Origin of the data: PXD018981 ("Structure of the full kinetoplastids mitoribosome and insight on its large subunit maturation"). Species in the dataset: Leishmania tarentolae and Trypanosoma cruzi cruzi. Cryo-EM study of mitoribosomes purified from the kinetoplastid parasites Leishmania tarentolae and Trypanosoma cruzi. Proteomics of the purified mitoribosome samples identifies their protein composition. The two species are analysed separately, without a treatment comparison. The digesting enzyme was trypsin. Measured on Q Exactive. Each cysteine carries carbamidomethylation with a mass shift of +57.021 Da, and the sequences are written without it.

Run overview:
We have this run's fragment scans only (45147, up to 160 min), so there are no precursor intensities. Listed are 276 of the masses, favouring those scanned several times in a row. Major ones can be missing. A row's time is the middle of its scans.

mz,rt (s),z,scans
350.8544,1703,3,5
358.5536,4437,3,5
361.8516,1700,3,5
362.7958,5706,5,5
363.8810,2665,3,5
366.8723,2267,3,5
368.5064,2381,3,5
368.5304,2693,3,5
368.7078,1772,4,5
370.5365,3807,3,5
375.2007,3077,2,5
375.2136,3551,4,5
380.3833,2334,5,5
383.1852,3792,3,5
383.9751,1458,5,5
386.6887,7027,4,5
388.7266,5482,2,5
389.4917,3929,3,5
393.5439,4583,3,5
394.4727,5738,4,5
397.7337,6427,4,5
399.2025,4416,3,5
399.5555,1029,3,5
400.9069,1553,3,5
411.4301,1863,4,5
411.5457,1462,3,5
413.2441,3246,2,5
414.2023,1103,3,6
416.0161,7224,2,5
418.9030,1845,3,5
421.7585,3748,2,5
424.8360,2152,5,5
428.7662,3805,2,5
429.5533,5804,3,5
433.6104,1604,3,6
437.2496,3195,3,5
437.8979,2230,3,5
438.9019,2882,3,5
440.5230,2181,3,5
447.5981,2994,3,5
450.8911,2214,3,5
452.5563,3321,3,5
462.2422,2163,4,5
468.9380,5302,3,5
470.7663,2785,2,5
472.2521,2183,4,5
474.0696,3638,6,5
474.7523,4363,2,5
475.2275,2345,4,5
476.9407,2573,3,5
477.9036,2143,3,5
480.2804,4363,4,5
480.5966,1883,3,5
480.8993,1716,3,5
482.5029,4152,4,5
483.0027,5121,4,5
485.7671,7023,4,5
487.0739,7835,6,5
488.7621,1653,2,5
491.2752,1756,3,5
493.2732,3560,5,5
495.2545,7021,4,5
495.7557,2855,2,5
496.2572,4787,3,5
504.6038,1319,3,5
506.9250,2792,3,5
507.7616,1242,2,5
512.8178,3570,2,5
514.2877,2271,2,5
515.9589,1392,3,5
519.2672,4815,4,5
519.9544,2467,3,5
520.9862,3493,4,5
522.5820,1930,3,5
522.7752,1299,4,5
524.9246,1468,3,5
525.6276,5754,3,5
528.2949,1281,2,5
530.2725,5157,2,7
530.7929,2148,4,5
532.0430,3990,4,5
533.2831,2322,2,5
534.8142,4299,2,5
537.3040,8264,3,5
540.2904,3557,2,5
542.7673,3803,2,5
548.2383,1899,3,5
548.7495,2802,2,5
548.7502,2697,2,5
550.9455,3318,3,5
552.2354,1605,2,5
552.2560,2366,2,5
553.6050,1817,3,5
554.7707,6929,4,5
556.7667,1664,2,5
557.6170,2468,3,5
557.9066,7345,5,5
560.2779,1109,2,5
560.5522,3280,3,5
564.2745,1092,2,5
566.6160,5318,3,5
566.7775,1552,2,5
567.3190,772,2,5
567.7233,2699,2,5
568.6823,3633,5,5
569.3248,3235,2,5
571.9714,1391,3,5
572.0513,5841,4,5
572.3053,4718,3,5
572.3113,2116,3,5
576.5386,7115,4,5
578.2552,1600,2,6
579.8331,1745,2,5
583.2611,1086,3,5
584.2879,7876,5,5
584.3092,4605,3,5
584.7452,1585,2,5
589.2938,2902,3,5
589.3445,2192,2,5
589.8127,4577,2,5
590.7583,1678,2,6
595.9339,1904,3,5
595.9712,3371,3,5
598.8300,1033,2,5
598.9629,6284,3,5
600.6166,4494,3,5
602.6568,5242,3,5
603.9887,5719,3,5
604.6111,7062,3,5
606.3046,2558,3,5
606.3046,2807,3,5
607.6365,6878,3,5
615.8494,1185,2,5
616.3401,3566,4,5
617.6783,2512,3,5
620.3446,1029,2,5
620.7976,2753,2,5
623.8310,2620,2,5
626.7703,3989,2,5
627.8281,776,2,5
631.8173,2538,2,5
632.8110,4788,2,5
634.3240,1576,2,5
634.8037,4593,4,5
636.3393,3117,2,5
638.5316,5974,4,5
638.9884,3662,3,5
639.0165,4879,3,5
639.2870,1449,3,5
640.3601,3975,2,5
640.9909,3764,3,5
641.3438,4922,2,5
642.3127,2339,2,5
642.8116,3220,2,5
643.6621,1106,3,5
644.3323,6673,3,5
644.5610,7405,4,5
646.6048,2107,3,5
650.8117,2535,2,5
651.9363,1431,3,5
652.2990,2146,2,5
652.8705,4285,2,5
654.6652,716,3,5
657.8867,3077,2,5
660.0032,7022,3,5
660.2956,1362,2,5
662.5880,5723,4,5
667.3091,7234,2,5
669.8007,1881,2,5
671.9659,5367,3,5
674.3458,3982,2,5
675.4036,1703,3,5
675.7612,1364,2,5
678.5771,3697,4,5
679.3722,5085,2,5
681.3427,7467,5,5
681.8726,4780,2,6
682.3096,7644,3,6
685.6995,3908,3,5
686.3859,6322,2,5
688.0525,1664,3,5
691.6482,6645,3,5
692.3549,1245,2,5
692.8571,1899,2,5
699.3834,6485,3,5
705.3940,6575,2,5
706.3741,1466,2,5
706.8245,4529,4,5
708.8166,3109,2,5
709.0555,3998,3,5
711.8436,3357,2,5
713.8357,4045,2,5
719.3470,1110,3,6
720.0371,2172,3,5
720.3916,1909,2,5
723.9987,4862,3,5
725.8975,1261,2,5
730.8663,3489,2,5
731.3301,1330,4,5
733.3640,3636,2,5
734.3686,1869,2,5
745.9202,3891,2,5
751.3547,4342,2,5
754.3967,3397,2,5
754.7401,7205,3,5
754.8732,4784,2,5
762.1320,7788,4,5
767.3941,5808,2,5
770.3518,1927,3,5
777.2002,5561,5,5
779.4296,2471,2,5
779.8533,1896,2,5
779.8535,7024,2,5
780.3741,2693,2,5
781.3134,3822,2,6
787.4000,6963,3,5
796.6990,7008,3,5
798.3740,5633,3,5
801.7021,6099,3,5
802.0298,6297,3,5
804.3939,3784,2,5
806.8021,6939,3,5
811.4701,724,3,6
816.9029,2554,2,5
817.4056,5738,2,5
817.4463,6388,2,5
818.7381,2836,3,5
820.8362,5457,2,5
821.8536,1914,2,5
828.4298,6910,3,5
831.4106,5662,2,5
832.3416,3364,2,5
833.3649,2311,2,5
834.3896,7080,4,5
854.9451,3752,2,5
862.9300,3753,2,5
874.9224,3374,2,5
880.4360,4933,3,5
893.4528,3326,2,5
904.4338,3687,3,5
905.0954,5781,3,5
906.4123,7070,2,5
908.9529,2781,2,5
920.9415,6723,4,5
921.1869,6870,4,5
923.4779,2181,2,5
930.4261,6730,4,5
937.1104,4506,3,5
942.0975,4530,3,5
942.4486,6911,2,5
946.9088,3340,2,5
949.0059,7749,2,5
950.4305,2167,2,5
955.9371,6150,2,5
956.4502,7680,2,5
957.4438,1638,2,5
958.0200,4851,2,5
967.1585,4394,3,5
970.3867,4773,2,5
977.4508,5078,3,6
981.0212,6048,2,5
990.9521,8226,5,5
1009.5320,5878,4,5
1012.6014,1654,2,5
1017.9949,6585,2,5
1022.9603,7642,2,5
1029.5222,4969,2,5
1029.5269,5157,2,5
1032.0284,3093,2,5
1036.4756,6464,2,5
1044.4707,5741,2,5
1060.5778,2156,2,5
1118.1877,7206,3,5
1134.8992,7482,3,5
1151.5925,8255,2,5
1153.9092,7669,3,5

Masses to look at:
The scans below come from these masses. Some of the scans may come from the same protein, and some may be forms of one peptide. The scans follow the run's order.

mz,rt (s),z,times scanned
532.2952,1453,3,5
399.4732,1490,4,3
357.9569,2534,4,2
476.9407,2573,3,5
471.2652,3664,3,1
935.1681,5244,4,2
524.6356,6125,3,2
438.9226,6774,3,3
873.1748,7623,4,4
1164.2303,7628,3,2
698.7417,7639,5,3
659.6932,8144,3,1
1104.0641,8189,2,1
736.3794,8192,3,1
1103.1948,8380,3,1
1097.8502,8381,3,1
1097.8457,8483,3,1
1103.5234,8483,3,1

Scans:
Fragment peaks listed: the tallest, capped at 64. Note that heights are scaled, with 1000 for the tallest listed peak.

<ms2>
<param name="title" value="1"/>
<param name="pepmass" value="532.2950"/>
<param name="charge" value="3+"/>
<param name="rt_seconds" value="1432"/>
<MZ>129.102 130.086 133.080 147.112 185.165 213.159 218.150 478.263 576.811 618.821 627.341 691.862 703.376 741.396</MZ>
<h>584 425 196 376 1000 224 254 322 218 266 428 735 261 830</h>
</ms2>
Candidate sequences:
1. IVEHKREPQPYAK [99%]
Ions assigned:
y1 147.112
y2 218.150
y4 478.263
y6 703.376
y10 2+ 627.341
y11 2+ 691.862
y12 2+ 741.396
b2 213.159
y1-H2O 129.102
y1-NH3 130.086
y10-NH3 2+ 618.821
a2 185.165

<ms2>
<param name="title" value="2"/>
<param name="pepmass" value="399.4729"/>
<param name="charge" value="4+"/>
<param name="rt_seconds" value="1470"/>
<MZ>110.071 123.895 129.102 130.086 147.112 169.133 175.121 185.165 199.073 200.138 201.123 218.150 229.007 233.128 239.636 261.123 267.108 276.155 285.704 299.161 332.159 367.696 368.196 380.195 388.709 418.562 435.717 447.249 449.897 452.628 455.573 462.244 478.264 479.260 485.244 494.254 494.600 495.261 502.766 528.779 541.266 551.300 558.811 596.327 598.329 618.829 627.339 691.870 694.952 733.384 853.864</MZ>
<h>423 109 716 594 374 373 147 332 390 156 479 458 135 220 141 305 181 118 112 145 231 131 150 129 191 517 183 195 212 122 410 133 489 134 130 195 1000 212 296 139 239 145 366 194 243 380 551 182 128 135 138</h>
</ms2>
The same neutral mass as scan 1, in a different charge state. Shared peaks include scan 1's y1, y2, y4 and y10 2+.
Candidate sequences:
1. IVEHKREPQPYAK [99%]
Ions assigned:
y1 147.112
y2 218.150
y4 478.264
y4 2+ 239.636
y9 2+ 558.811
y10 2+ 627.339
y10 3+ 418.562
y12 3+ 494.600
b4 479.260
y1-H2O 129.102
y1-NH3 130.086
y2-H2O 200.138
y2-NH3 201.123
y10-NH3 2+ 618.829
a2 185.165
internal-PY-CO 233.128
internal-PY 261.123
internal-EH 267.108
internal-PYA 332.159
internal-EHKR 551.300
immonium H 110.071

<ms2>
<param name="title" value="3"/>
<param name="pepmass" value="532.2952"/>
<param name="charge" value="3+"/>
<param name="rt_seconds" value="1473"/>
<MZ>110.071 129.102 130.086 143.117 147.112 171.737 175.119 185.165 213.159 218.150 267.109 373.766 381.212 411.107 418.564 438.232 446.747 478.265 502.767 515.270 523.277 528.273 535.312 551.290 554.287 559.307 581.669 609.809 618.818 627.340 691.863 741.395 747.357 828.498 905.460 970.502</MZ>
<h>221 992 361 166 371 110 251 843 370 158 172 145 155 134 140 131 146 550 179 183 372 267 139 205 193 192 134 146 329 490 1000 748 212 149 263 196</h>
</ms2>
Same precursor as scan 1. Shared peaks include scan 1's b2, y1, y2, y4, y10 2+, y11 2+ and y12 2+.
Candidate sequences:
1. IVEHKREPQPYAK [99%]
Ions assigned:
y1 147.112
y2 218.150
y3 381.212
y4 478.265
y10 2+ 627.340
y10 3+ 418.564
y11 2+ 691.863
y12 2+ 741.395
b2 213.159
b9 2+ 559.307
y1-H2O 129.102
y1-NH3 130.086
y8-H2O 970.502
a2 185.165
internal-EH 267.109
immonium H 110.071

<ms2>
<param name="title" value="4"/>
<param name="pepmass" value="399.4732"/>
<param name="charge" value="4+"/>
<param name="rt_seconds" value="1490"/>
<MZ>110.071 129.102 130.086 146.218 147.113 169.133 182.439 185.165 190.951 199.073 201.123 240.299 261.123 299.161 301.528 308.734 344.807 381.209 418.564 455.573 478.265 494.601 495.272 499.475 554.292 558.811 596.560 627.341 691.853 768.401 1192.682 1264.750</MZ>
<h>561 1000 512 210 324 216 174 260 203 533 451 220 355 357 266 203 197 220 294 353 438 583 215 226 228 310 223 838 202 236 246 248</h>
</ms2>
The same neutral mass as scan 3, in a different charge state and at about the same time. Shared peaks include that scan's y1, y3, y4, y10 2+, y10 3+ and y11 2+.
Candidate sequences:
1. IVEHKREPQPYAK [99%]
Ions assigned:
y1 147.113
y3 381.209
y4 478.265
y9 2+ 558.811
y10 2+ 627.341
y10 3+ 418.564
y11 2+ 691.853
y12 3+ 494.601
b8 2+ 495.272
y1-H2O 129.102
y1-NH3 130.086
y2-NH3 201.123
a2 185.165
internal-PY 261.123
immonium H 110.071

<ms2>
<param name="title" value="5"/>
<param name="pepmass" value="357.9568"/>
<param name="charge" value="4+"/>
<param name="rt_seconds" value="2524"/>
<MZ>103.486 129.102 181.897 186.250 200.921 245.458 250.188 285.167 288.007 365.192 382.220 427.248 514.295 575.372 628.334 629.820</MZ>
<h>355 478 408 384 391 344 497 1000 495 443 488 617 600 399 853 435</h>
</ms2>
Candidate sequences:
1. QRPPPPKNPLER [90%]
Ions assigned:
y4 514.295
y7 2+ 427.248
b2 285.167
b3 382.220
b3-NH3 365.192

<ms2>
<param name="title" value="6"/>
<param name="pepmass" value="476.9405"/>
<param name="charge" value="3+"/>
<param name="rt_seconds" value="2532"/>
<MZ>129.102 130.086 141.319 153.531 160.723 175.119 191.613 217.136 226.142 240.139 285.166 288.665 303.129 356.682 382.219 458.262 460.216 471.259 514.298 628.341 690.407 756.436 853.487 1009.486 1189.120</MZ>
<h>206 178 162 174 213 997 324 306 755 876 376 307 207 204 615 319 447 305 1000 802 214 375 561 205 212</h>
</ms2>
The same neutral mass as scan 5, in a different charge state and at about the same time. Shared peaks include that scan's b2, b3 and y4.
Candidate sequences:
1. QRPPPPKNPLER [99%]
Ions assigned:
y1 175.119
y4 514.298
y5 628.341
y6 756.436
y7 853.487
b2 285.166
b3 382.219
b3 2+ 191.613
b4 2+ 240.139
b5 2+ 288.665
b8 2+ 458.262
precursor-NH3 3+ 471.259

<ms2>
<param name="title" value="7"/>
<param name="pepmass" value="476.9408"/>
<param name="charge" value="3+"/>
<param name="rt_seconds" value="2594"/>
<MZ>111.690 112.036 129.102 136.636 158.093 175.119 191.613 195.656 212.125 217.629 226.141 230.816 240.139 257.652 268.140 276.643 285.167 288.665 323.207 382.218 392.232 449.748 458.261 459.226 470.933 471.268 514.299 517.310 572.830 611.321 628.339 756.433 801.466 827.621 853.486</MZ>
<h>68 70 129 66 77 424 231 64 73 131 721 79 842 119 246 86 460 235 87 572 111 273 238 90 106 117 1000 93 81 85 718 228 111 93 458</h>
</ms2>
Same precursor as scan 6. Shared peaks include that scan's b4 2+, b5 2+, b8 2+, y1, y4, y5, y6 and y7.
Candidate sequences:
1. QRPPPPKNPLER [99%]
Ions assigned:
y1 175.119
y4 514.299
y4 2+ 257.652
y5 628.339
y6 756.433
y7 853.486
y10 2+ 572.830
b2 285.167
b3 382.218
b3 2+ 191.613
b4 2+ 240.139
b5 2+ 288.665
b7 801.466
b8 2+ 458.261
y1-NH3 158.093
b2-NH3 268.140
b7-H2O 2+ 392.232
b8-NH3 2+ 449.748
precursor-H2O 3+ 470.933
precursor-NH3 3+ 471.268
internal-PPK 323.207
internal-PPPPK 517.310

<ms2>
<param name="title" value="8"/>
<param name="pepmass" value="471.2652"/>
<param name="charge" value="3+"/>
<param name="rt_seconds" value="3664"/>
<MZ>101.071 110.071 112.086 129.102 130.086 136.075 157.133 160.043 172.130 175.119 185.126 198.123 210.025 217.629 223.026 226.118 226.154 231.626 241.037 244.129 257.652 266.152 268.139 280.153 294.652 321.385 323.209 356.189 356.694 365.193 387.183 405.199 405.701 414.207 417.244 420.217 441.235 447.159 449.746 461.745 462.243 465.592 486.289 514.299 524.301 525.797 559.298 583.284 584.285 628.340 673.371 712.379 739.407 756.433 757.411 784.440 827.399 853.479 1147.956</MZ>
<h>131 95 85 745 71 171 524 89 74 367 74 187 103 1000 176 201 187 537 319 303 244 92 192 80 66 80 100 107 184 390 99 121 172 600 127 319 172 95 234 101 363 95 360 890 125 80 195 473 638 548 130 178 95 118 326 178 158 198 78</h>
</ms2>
Compared with scan 5, this peptide measures about 17.02 Da lighter. Recurring here: that scan's y4. Shifted by that mass: that scan's b2 to 268.139, b3 to 365.193.
Candidate sequences:
1. [Gln->pyro-Glu]-QRPPPPKNPLER [99%]
Ions assigned:
y1 175.119
y3 417.244
y4 514.299
y4 2+ 257.652
y5 628.340
y6 756.433
y7 853.479
y9 2+ 524.301
b2 268.139
b3 365.193
b4 462.243
b4 2+ 231.626
b5 559.298
b5 2+ 280.153
b7 784.440
b8 2+ 449.746
y6-NH3 739.407
b8-NH3 2+ 441.235
precursor-NH3 3+ 465.592
internal-PPK 323.209
immonium Q 101.071
immonium R-NH3 112.086

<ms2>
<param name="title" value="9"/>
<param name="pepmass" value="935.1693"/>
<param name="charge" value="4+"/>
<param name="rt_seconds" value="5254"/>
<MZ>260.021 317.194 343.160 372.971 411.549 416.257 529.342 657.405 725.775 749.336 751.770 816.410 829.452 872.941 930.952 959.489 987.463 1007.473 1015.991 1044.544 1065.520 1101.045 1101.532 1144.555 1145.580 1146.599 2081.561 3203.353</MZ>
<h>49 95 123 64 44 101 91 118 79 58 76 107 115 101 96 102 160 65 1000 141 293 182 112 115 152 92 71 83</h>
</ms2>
Candidate sequences:
1. NVEDYDGNNSNNNSAVGGGDIENDKTSGAGDGAIVAAR [90%]
Ions assigned:
y3 317.194
y4 416.257
y5 529.342
y7 657.405
y9 829.452
y12 1044.544
y13 1145.580
y17 2+ 816.410
y18 2+ 872.941
y21 2+ 987.463
y22 2+ 1015.991
y23 2+ 1065.520
y24 2+ 1101.045
y25 2+ 1144.555
b3 343.160
y22-NH3 2+ 1007.473

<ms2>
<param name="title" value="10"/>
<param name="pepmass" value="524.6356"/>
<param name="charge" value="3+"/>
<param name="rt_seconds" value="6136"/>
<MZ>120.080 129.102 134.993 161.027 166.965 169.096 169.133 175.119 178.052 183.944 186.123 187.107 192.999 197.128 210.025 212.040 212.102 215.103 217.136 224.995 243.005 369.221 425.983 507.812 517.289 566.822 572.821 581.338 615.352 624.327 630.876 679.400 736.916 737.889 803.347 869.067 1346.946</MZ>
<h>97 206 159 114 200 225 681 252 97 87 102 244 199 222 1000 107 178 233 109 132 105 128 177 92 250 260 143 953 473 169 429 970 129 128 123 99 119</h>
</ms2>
Candidate sequences:
1. VDPVFLEALRREK [90%]
Ions assigned:
y8 2+ 507.812
y9 2+ 581.338
y10 2+ 630.876
y11 2+ 679.400
y12 2+ 736.916
b2 215.103
y1-H2O 129.102
y9-NH3 2+ 572.821
a2 187.107
immonium F 120.080

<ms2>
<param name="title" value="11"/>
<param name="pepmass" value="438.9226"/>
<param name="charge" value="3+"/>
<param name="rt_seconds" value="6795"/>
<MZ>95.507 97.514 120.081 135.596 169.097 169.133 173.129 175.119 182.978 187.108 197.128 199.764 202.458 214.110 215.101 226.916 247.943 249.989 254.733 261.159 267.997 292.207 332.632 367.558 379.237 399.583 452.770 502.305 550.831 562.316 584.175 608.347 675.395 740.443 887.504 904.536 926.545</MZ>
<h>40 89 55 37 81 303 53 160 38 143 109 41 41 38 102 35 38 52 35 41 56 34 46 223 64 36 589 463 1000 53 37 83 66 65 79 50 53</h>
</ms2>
Against scan 10, this peptide measures about 257.14 Da lighter. Recurring here: scan 10's b2. Moved by the same mass, divided by the ion's charge: that scan's y8 2+ to 379.237 (y6 2+ here), y9 2+ to 452.770 (y7 2+ here), y10 2+ to 502.305 (y8 2+ here), y11 2+ to 550.831 (y9 2+ here), y12 2+ to 608.347 (y10 2+ here).
Candidate sequences:
1. VDPVFLEALRR [99%]
Ions assigned:
y1 175.119
y6 2+ 379.237
y7 904.536
y7 2+ 452.770
y8 2+ 502.305
y9 2+ 550.831
y9 3+ 367.558
y10 2+ 608.347
b2 215.101
y6-NH3 740.443
y7-NH3 887.504
a2 187.108
internal-PV-CO 169.133
internal-PV 197.128
internal-FL 261.159
immonium F 120.081

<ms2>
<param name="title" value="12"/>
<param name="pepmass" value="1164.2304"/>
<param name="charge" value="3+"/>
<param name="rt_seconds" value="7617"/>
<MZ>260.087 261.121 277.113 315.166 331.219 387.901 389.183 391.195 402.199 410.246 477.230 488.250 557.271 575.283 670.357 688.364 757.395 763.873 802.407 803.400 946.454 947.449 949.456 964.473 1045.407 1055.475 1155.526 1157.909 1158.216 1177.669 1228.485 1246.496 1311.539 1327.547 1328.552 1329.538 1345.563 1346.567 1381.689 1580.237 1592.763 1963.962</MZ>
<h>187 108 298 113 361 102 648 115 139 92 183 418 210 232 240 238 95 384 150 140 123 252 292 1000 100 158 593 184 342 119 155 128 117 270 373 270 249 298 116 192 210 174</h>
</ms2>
Candidate sequences:
1. YATVEEVPRPTHPDEIEGPWEAYITYDRR picked at isotope +1 [60%]
2. other [40%]
Ions assigned:
y2 331.219
y12 2+ 763.873
y15 2+ 949.456
b14 1592.763
b17 1963.962
b27 2+ 1580.237
precursor-H2O 3+ 1157.909
precursor-NH3 3+ 1158.216
internal-EAYI 477.230

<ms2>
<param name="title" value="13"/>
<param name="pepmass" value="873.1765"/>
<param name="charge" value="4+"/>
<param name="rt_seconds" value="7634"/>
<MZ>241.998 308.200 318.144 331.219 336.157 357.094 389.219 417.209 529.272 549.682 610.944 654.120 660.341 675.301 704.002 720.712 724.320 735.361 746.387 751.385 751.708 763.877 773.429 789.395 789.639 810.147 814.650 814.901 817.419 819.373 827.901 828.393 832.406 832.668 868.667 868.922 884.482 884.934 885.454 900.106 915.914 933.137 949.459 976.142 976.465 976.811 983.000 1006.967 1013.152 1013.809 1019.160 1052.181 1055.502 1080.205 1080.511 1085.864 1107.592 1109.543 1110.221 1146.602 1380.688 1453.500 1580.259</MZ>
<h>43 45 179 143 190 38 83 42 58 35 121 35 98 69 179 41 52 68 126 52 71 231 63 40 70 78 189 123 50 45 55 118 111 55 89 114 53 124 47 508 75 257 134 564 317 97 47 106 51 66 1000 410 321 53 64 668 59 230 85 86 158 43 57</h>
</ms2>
Candidate sequences:
1. YATVEEVPRPTHPDEIEGPWEAYITYDRR [99%]
Ions assigned:
y2 331.219
y8 2+ 529.272
y11 2+ 735.361
y12 2+ 763.877
y13 2+ 828.393
y14 2+ 884.934
y15 2+ 949.459
y16 2+ 1006.967
y17 2+ 1055.502
y17 3+ 704.002
y22 3+ 900.106
y23 3+ 933.137
y24 3+ 976.142
y25 3+ 1019.160
y26 3+ 1052.181
y27 3+ 1085.864
y27 4+ 814.650
y28 3+ 1109.543
y28 4+ 832.406
b3 336.157
b12 1380.688
b27 2+ 1580.259
b3-H2O 318.144
b4-H2O 417.209
b6-H2O 675.301
precursor-H2O 4+ 868.667
precursor-NH3 4+ 868.922
y27 4+ M+1 814.901

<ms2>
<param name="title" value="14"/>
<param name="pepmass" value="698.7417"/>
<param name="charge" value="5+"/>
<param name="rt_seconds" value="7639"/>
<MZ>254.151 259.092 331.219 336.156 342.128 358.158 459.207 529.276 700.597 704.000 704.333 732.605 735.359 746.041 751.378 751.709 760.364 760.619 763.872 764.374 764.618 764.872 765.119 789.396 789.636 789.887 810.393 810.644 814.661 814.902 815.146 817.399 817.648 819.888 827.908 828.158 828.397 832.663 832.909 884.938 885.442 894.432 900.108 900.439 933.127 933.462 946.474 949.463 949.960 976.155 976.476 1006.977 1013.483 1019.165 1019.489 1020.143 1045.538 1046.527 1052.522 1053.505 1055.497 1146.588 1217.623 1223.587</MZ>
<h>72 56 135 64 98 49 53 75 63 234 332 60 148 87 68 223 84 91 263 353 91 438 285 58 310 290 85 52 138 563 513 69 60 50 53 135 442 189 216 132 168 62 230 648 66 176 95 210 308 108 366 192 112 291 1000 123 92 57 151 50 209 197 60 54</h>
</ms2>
The same neutral mass as scan 13, in a different charge state and at about the same time. The peaks in common include that scan's y15 2+, y16 2+, y17 2+, y17 3+, y22 3+, y23 3+, y24 3+ and y25 3+.
Candidate sequences:
1. YATVEEVPRPTHPDEIEGPWEAYITYDRR [99%]
Ions assigned:
y2 331.219
y8 2+ 529.276
y11 2+ 735.359
y12 2+ 763.872
y13 2+ 828.397
y14 2+ 884.938
y15 2+ 949.463
y16 2+ 1006.977
y17 2+ 1055.497
y17 3+ 704.000
y22 3+ 900.108
y23 3+ 933.127
y24 3+ 976.155
y25 3+ 1019.165
b3 336.156
b9 1045.538
y13-NH3 2+ 819.888
internal-PDE 342.128
internal-VEE 358.158
internal-TVEE 459.207
internal-PWEAYI 760.364
y17 3+ M+1 704.333
y12 2+ M+1 764.374
y12 2+ M+2 764.872
y14 2+ M+1 885.442
y22 3+ M+1 900.439
y23 3+ M+1 933.462
y15 2+ M+1 949.960

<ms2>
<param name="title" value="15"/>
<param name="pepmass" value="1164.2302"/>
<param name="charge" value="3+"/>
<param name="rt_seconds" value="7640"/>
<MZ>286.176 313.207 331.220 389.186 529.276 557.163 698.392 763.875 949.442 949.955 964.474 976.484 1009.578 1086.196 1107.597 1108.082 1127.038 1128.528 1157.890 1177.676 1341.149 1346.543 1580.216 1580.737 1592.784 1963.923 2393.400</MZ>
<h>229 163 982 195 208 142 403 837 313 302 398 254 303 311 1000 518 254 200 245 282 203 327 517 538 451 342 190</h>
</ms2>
Candidate sequences:
1. YATVEEVPRPTHPDEIEGPWEAYITYDRR picked at isotope +1 [60%]
2. other [40%]
Ions assigned:
y2 331.220
y8 2+ 529.276
y12 2+ 763.875
y15 2+ 949.442
b14 1592.784
b17 1963.923
b27 2+ 1580.216
y2-H2O 313.207
y22-NH3 2+ 1341.149
precursor-H2O 3+ 1157.890

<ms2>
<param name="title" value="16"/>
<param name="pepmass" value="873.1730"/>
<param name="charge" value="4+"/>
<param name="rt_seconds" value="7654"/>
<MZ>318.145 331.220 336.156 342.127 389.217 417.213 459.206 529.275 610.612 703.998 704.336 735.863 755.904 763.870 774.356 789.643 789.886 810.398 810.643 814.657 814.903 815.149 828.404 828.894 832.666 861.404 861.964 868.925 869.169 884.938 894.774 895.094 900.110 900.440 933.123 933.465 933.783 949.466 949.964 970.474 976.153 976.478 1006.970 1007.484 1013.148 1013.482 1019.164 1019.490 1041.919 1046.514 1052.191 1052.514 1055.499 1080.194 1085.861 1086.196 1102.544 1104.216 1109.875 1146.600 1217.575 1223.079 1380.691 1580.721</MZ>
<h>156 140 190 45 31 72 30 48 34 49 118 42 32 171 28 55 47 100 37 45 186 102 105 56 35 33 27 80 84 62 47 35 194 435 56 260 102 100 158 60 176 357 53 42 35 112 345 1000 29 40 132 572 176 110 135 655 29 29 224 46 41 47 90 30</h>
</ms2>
The same neutral mass as scan 14, at another charge and at about the same time. Recurring here: scan 14's y15 2+, y16 2+, y17 2+, y17 3+, y22 3+, y23 3+, y24 3+ and y25 3+.
Candidate sequences:
1. YATVEEVPRPTHPDEIEGPWEAYITYDRR [99%]
Ions assigned:
y2 331.220
y8 2+ 529.275
y12 2+ 763.870
y13 2+ 828.404
y14 2+ 884.938
y15 2+ 949.466
y16 2+ 1006.970
y17 2+ 1055.499
y17 3+ 703.998
y20 2+ 1223.079
y22 3+ 900.110
y23 3+ 933.123
y24 3+ 976.153
y25 3+ 1019.164
y26 3+ 1052.191
y27 3+ 1085.861
b3 336.156
b12 1380.691
b15 2+ 861.404
b3-H2O 318.145
b4-H2O 417.213
b7-H2O 774.356
precursor-NH3 4+ 868.925
internal-PDE 342.127
internal-TVEE 459.206
y17 3+ M+1 704.336
precursor-NH3 4+ M+1 869.169
y22 3+ M+1 900.440
y15 2+ M+1 949.964
y25 3+ M+1 1019.490

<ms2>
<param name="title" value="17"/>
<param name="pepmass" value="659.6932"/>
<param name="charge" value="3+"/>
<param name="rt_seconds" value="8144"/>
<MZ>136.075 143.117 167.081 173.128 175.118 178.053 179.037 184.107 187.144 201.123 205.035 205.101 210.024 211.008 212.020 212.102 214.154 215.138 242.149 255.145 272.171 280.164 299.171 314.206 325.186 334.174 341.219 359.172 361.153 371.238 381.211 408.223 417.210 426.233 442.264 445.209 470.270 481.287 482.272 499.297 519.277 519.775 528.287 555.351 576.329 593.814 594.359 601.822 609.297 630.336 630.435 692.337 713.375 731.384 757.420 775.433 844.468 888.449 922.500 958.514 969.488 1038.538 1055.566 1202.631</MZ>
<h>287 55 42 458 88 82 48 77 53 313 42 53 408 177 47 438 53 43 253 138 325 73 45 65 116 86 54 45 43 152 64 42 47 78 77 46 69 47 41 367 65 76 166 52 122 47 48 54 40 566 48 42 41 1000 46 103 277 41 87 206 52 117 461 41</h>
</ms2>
Candidate sequences:
1. TVIQLGYFPNITMQVPR [99%]
Ions assigned:
y1 175.118
y2 272.171
y3 371.238
y4 499.297
y5 630.336
y6 731.384
y7 844.468
y8 958.514
y9 1055.566
y9 2+ 528.287
y10 1202.631
y10 2+ 601.822
b2 201.123
b3 314.206
b4 442.264
b5 555.351
b7 775.433
b8 922.500
y2-NH3 255.145
y4-H2O 481.287
y4-NH3 482.272
y6-H2O 713.375
y9-NH3 1038.538
y9-H2O 2+ 519.277
y9-NH3 2+ 519.775
b6-H2O 594.359
b7-H2O 757.420
a2 173.128
internal-PN-CO 184.107
internal-IT-CO 187.144
internal-PN 212.102
internal-IQ-CO 214.154
internal-IT 215.138
internal-IQ 242.149
internal-QLG 299.171
internal-PNI 325.186
internal-LGY 334.174
internal-VIQ 341.219
internal-FPN 359.172
internal-TMQ 361.153
internal-PNIT 426.233
immonium Y 136.075

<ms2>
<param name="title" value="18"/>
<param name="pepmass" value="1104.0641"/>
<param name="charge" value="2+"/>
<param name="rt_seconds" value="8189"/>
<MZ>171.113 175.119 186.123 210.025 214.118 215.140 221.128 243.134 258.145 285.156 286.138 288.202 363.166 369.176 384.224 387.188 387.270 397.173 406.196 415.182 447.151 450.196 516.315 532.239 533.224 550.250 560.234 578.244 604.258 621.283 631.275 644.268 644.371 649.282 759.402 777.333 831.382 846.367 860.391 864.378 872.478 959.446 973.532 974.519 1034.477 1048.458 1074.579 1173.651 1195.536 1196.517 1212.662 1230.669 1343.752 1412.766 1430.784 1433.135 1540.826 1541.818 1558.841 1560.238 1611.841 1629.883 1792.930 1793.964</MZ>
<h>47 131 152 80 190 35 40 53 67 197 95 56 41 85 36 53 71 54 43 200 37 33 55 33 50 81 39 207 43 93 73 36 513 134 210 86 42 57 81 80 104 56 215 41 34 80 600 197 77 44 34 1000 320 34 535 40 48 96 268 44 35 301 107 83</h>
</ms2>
Candidate sequences:
1. N[Deamidated]GLEYAQSLGVTTIDGAEVIR [98%]
Ions assigned:
y1 175.119
y2 288.202
y3 387.270
y4 516.315
y6 644.371
y7 759.402
y8 872.478
y9 973.532
y10 1074.579
y11 1173.651
y12 1230.669
y13 1343.752
y14 1430.784
y15 1558.841
y16 1629.883
y17 1792.930
b3 286.138
b4 415.182
b5 578.244
b6 649.282
b7 777.333
b8 864.378
b10 1034.477
y12-H2O 1212.662
y14-H2O 1412.766
y15-H2O 1540.826
y15-NH3 1541.818
b4-H2O 397.173
b5-H2O 560.234
b6-H2O 631.275
b8-H2O 846.367
b9-H2O 959.446
a3 258.145
a4 387.188
a5 550.250
a6 621.283
internal-GL 171.113
internal-TI 215.140
internal-LE 243.134
internal-YAQ 363.166
internal-LEY 406.196
internal-YAQS 450.196

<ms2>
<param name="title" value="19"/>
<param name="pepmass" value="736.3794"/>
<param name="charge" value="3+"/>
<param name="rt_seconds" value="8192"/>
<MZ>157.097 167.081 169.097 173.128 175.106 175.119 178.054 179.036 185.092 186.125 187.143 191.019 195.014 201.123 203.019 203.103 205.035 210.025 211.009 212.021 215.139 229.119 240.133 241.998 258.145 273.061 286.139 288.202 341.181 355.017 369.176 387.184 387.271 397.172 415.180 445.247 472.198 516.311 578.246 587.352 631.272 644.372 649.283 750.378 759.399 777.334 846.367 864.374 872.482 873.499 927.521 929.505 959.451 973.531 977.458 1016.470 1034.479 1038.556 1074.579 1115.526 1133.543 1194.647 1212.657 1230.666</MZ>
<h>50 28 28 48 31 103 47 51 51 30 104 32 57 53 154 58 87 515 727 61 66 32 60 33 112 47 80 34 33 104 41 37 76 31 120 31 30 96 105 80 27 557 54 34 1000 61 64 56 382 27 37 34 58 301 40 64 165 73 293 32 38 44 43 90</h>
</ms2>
Same neutral mass as scan 18, in a different charge state and at about the same time. Shared peaks include that scan's y3, y4, y6, y7, y8, y9, y10 and y12.
Candidate sequences:
1. N[Deamidated]GLEYAQSLGVTTIDGAEVIR [98%]
Ions assigned:
y1 175.119
y2 288.202
y3 387.271
y4 516.311
y5 587.352
y6 644.372
y7 759.399
y8 872.482
y9 973.531
y10 1074.579
y12 1230.666
b3 286.139
b4 415.180
b5 578.246
b6 649.283
b7 777.334
b8 864.374
b9 977.458
b10 1034.479
b11 1133.543
y12-H2O 1212.657
b4-H2O 397.172
b6-H2O 631.272
b8-H2O 846.367
b9-H2O 959.451
b10-H2O 1016.470
b11-H2O 1115.526
a3 258.145
a4 387.184
internal-GV 157.097
internal-SL-CO 173.128
internal-TT-CO 175.106
internal-TT-H2O 185.092
internal-TI-CO 187.143
internal-SL 201.123
internal-TT 203.103
internal-TI 215.139
internal-ID 229.119

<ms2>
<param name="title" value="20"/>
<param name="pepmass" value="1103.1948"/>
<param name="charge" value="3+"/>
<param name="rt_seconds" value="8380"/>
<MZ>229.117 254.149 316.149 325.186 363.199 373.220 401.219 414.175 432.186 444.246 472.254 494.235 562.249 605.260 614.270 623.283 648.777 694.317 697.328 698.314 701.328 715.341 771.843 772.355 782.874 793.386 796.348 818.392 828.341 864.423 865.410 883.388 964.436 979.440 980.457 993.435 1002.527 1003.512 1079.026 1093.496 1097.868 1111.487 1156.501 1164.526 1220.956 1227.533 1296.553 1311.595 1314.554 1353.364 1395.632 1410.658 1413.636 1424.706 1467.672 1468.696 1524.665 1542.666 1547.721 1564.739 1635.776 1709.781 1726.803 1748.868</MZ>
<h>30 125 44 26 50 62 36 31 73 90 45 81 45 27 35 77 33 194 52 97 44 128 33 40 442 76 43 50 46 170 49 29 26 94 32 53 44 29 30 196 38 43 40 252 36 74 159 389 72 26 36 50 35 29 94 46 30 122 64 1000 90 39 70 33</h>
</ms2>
Candidate sequences:
1. WSASPSVYDYASVELAP[Oxidation]GVFANDAVAEMSTR picked at isotope +1 [90%]
Ions assigned:
y3 363.199
y4 494.235
y5 623.283
y6 694.317
y7 793.386
y8 864.423
y9 979.440
y10 1093.496
y11 1164.526
y12 1311.595
y13 1410.658
y14 1467.672
b4 432.186
b7 715.341
b9 993.435
b10 1156.501
b11 1227.533
b12 1314.554
b13 1413.636
b14 1542.666
b16 1726.803
y5-H2O 605.260
b4-H2O 414.175
b7-H2O 697.328
b12-H2O 1296.553
b13-H2O 1395.632
b14-H2O 1524.665
internal-VE 229.117
internal-SVE 316.149
internal-PSVYD 562.249

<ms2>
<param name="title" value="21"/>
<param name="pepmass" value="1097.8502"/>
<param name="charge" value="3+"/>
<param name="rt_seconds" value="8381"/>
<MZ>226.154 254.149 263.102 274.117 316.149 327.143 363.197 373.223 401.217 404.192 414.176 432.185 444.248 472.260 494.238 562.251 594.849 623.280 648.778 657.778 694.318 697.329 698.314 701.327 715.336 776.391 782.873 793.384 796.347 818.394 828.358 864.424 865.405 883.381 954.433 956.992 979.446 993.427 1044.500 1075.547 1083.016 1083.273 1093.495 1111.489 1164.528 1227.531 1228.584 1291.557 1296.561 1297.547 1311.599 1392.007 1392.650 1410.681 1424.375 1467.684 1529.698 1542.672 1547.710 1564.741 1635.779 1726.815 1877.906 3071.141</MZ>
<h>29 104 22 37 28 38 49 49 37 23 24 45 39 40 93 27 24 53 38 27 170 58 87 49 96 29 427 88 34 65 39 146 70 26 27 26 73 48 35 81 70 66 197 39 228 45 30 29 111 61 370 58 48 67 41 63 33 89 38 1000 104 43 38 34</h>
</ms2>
Candidate sequences:
1. WSASPSVYDYASVELAPGVFANDAVAEMSTR picked at isotope +1 [99%]
Ions assigned:
y3 363.197
y4 494.238
y5 623.280
y6 694.318
y7 793.384
y8 864.424
y9 979.446
y10 1093.495
y11 1164.528
y12 1311.599
y13 1410.681
y14 1467.684
y15 1564.741
y15 2+ 782.873
y16 1635.779
y16 2+ 818.394
y18 1877.906
b2 274.117
b4 432.185
b7 715.336
b9 993.427
b11 1227.531
b14 1542.672
y13-H2O 1392.650
y15-NH3 1547.710
b3-H2O 327.143
b4-H2O 414.176
b7-H2O 697.329
b12-H2O 1296.561
a4 404.192
internal-PGV 254.149
internal-SVE 316.149
internal-PGVF 401.217
internal-PSVYD 562.251

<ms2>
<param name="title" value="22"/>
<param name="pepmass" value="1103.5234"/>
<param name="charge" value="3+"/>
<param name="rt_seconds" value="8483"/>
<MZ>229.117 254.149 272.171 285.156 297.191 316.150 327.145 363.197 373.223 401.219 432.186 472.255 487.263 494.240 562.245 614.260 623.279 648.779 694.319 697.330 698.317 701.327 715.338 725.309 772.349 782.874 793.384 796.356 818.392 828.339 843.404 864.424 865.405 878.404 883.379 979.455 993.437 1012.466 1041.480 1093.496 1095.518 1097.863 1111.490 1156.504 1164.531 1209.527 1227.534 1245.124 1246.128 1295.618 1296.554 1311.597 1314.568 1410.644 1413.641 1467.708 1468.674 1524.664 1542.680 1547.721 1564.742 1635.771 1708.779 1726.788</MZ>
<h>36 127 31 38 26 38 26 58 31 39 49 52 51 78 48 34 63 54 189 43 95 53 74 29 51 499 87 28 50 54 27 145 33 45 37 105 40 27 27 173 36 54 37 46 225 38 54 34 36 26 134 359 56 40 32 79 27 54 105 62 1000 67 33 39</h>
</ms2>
Candidate sequences:
1. WSASPSVYDYASVELAP[Oxidation]GVFANDAVAEMSTR picked at isotope +2 [90%]
Ions assigned:
y3 363.197
y4 494.240
y5 623.279
y6 694.319
y7 793.384
y8 864.424
y9 979.455
y10 1093.496
y11 1164.531
y12 1311.597
y13 1410.644
y14 1467.708
b4 432.186
b7 715.338
b8 878.404
b9 993.437
b10 1156.504
b11 1227.534
b12 1314.568
b13 1413.641
b14 1542.680
b16 1726.788
b3-H2O 327.145
b7-H2O 697.330
b11-H2O 1209.527
b12-H2O 1296.554
b14-H2O 1524.664
b16-H2O 1708.779
internal-VE 229.117
internal-SVE 316.150
internal-PSVYDY 725.309

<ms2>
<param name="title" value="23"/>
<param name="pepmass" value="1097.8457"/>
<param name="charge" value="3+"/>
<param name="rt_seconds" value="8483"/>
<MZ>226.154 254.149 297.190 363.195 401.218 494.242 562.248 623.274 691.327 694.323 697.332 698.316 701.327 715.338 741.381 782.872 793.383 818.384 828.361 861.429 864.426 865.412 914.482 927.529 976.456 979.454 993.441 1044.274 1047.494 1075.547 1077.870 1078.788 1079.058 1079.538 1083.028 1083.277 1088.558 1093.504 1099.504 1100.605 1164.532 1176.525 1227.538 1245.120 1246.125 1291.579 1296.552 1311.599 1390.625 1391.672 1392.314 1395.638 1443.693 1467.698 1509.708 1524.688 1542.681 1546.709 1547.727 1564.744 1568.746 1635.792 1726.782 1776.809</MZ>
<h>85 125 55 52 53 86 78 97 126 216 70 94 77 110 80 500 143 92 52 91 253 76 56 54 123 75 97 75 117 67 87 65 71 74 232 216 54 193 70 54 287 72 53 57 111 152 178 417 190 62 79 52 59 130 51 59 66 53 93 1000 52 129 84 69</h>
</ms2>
Candidate sequences:
1. WSASPSVYDYASVELAPGVFANDAVAEMSTR picked at isotope +1 [99%]
Ions assigned:
y3 363.195
y4 494.242
y5 623.274
y6 694.323
y7 793.383
y8 864.426
y9 979.454
y10 1093.504
y11 1164.532
y12 1311.599
y14 1467.698
y15 1564.744
y15 2+ 782.872
y16 1635.792
y16 2+ 818.384
b7 715.338
b9 993.441
b11 1227.538
b14 1542.681
b16 1726.782
y15-H2O 1546.709
y15-NH3 1547.727
b7-H2O 697.332
b12-H2O 1296.552
b13-H2O 1395.638
b14-H2O 1524.688
internal-PGV 254.149
internal-PGVF 401.218
internal-PSVYD 562.248

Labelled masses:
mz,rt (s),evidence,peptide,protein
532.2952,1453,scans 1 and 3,IVEHKREPQPYAK,Large ribosomal subunit protein uL29m (A0A7J6Y124)
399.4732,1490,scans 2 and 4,IVEHKREPQPYAK,Large ribosomal subunit protein uL29m (A0A7J6Y124)
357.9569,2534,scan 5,QRPPPPKNPLER,Large ribosomal subunit protein uL29m (A0A7J6Y124)
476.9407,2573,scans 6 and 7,QRPPPPKNPLER,Large ribosomal subunit protein uL29m (A0A7J6Y124)
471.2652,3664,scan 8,[Gln->pyro-Glu]-QRPPPPKNPLER,Large ribosomal subunit protein uL29m (A0A7J6Y124)
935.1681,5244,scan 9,NVEDYDGNNSNNNSAVGGGDIENDKTSGAGDGAIVAAR,Large ribosomal subunit protein uL29m (A0A7J6Y124)
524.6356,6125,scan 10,VDPVFLEALRREK,Large ribosomal subunit protein uL29m (A0A7J6Y124)
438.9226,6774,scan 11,VDPVFLEALRR,Large ribosomal subunit protein uL29m (A0A7J6Y124)
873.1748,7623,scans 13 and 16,YATVEEVPRPTHPDEIEGPWEAYITYDRR,Large ribosomal subunit protein uL29m (A0A7J6Y124)
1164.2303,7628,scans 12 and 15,YATVEEVPRPTHPDEIEGPWEAYITYDRR picked at isotope +1 (uncertain),"Large ribosomal subunit protein uL29m (A0A7J6Y124), if the peptide is right"
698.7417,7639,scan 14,YATVEEVPRPTHPDEIEGPWEAYITYDRR,Large ribosomal subunit protein uL29m (A0A7J6Y124)
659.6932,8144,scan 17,TVIQLGYFPNITMQVPR,Large ribosomal subunit protein uL29m (A0A7J6Y124)
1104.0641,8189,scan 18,N[Deamidated]GLEYAQSLGVTTIDGAEVIR,Large ribosomal subunit protein uL29m (A0A7J6Y124)
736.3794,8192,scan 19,N[Deamidated]GLEYAQSLGVTTIDGAEVIR,Large ribosomal subunit protein uL29m (A0A7J6Y124)
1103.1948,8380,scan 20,WSASPSVYDYASVELAP[Oxidation]GVFANDAVAEMSTR picked at isotope +1,Large ribosomal subunit protein uL29m (A0A7J6Y124)
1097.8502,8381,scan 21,WSASPSVYDYASVELAPGVFANDAVAEMSTR picked at isotope +1,Large ribosomal subunit protein uL29m (A0A7J6Y124)
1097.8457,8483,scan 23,WSASPSVYDYASVELAPGVFANDAVAEMSTR picked at isotope +1,Large ribosomal subunit protein uL29m (A0A7J6Y124)
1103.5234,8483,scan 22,WSASPSVYDYASVELAP[Oxidation]GVFANDAVAEMSTR picked at isotope +2,Large ribosomal subunit protein uL29m (A0A7J6Y124)

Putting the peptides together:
- Scans 1, 2, 3, 4, 5, 6, 7, 8, 9, 10, 11, 13, 14, 16, 17, 18, 19, 20, 21, 22 and 23: 9 peptides of Large ribosomal subunit protein uL29m (ECC02_006586, A0A7J6Y124, Trypanosoma cruzi). These scans cover residues 278-346, 354-365 and 377-469 of its 562 residues. Scans 12 and 15 may belong here too.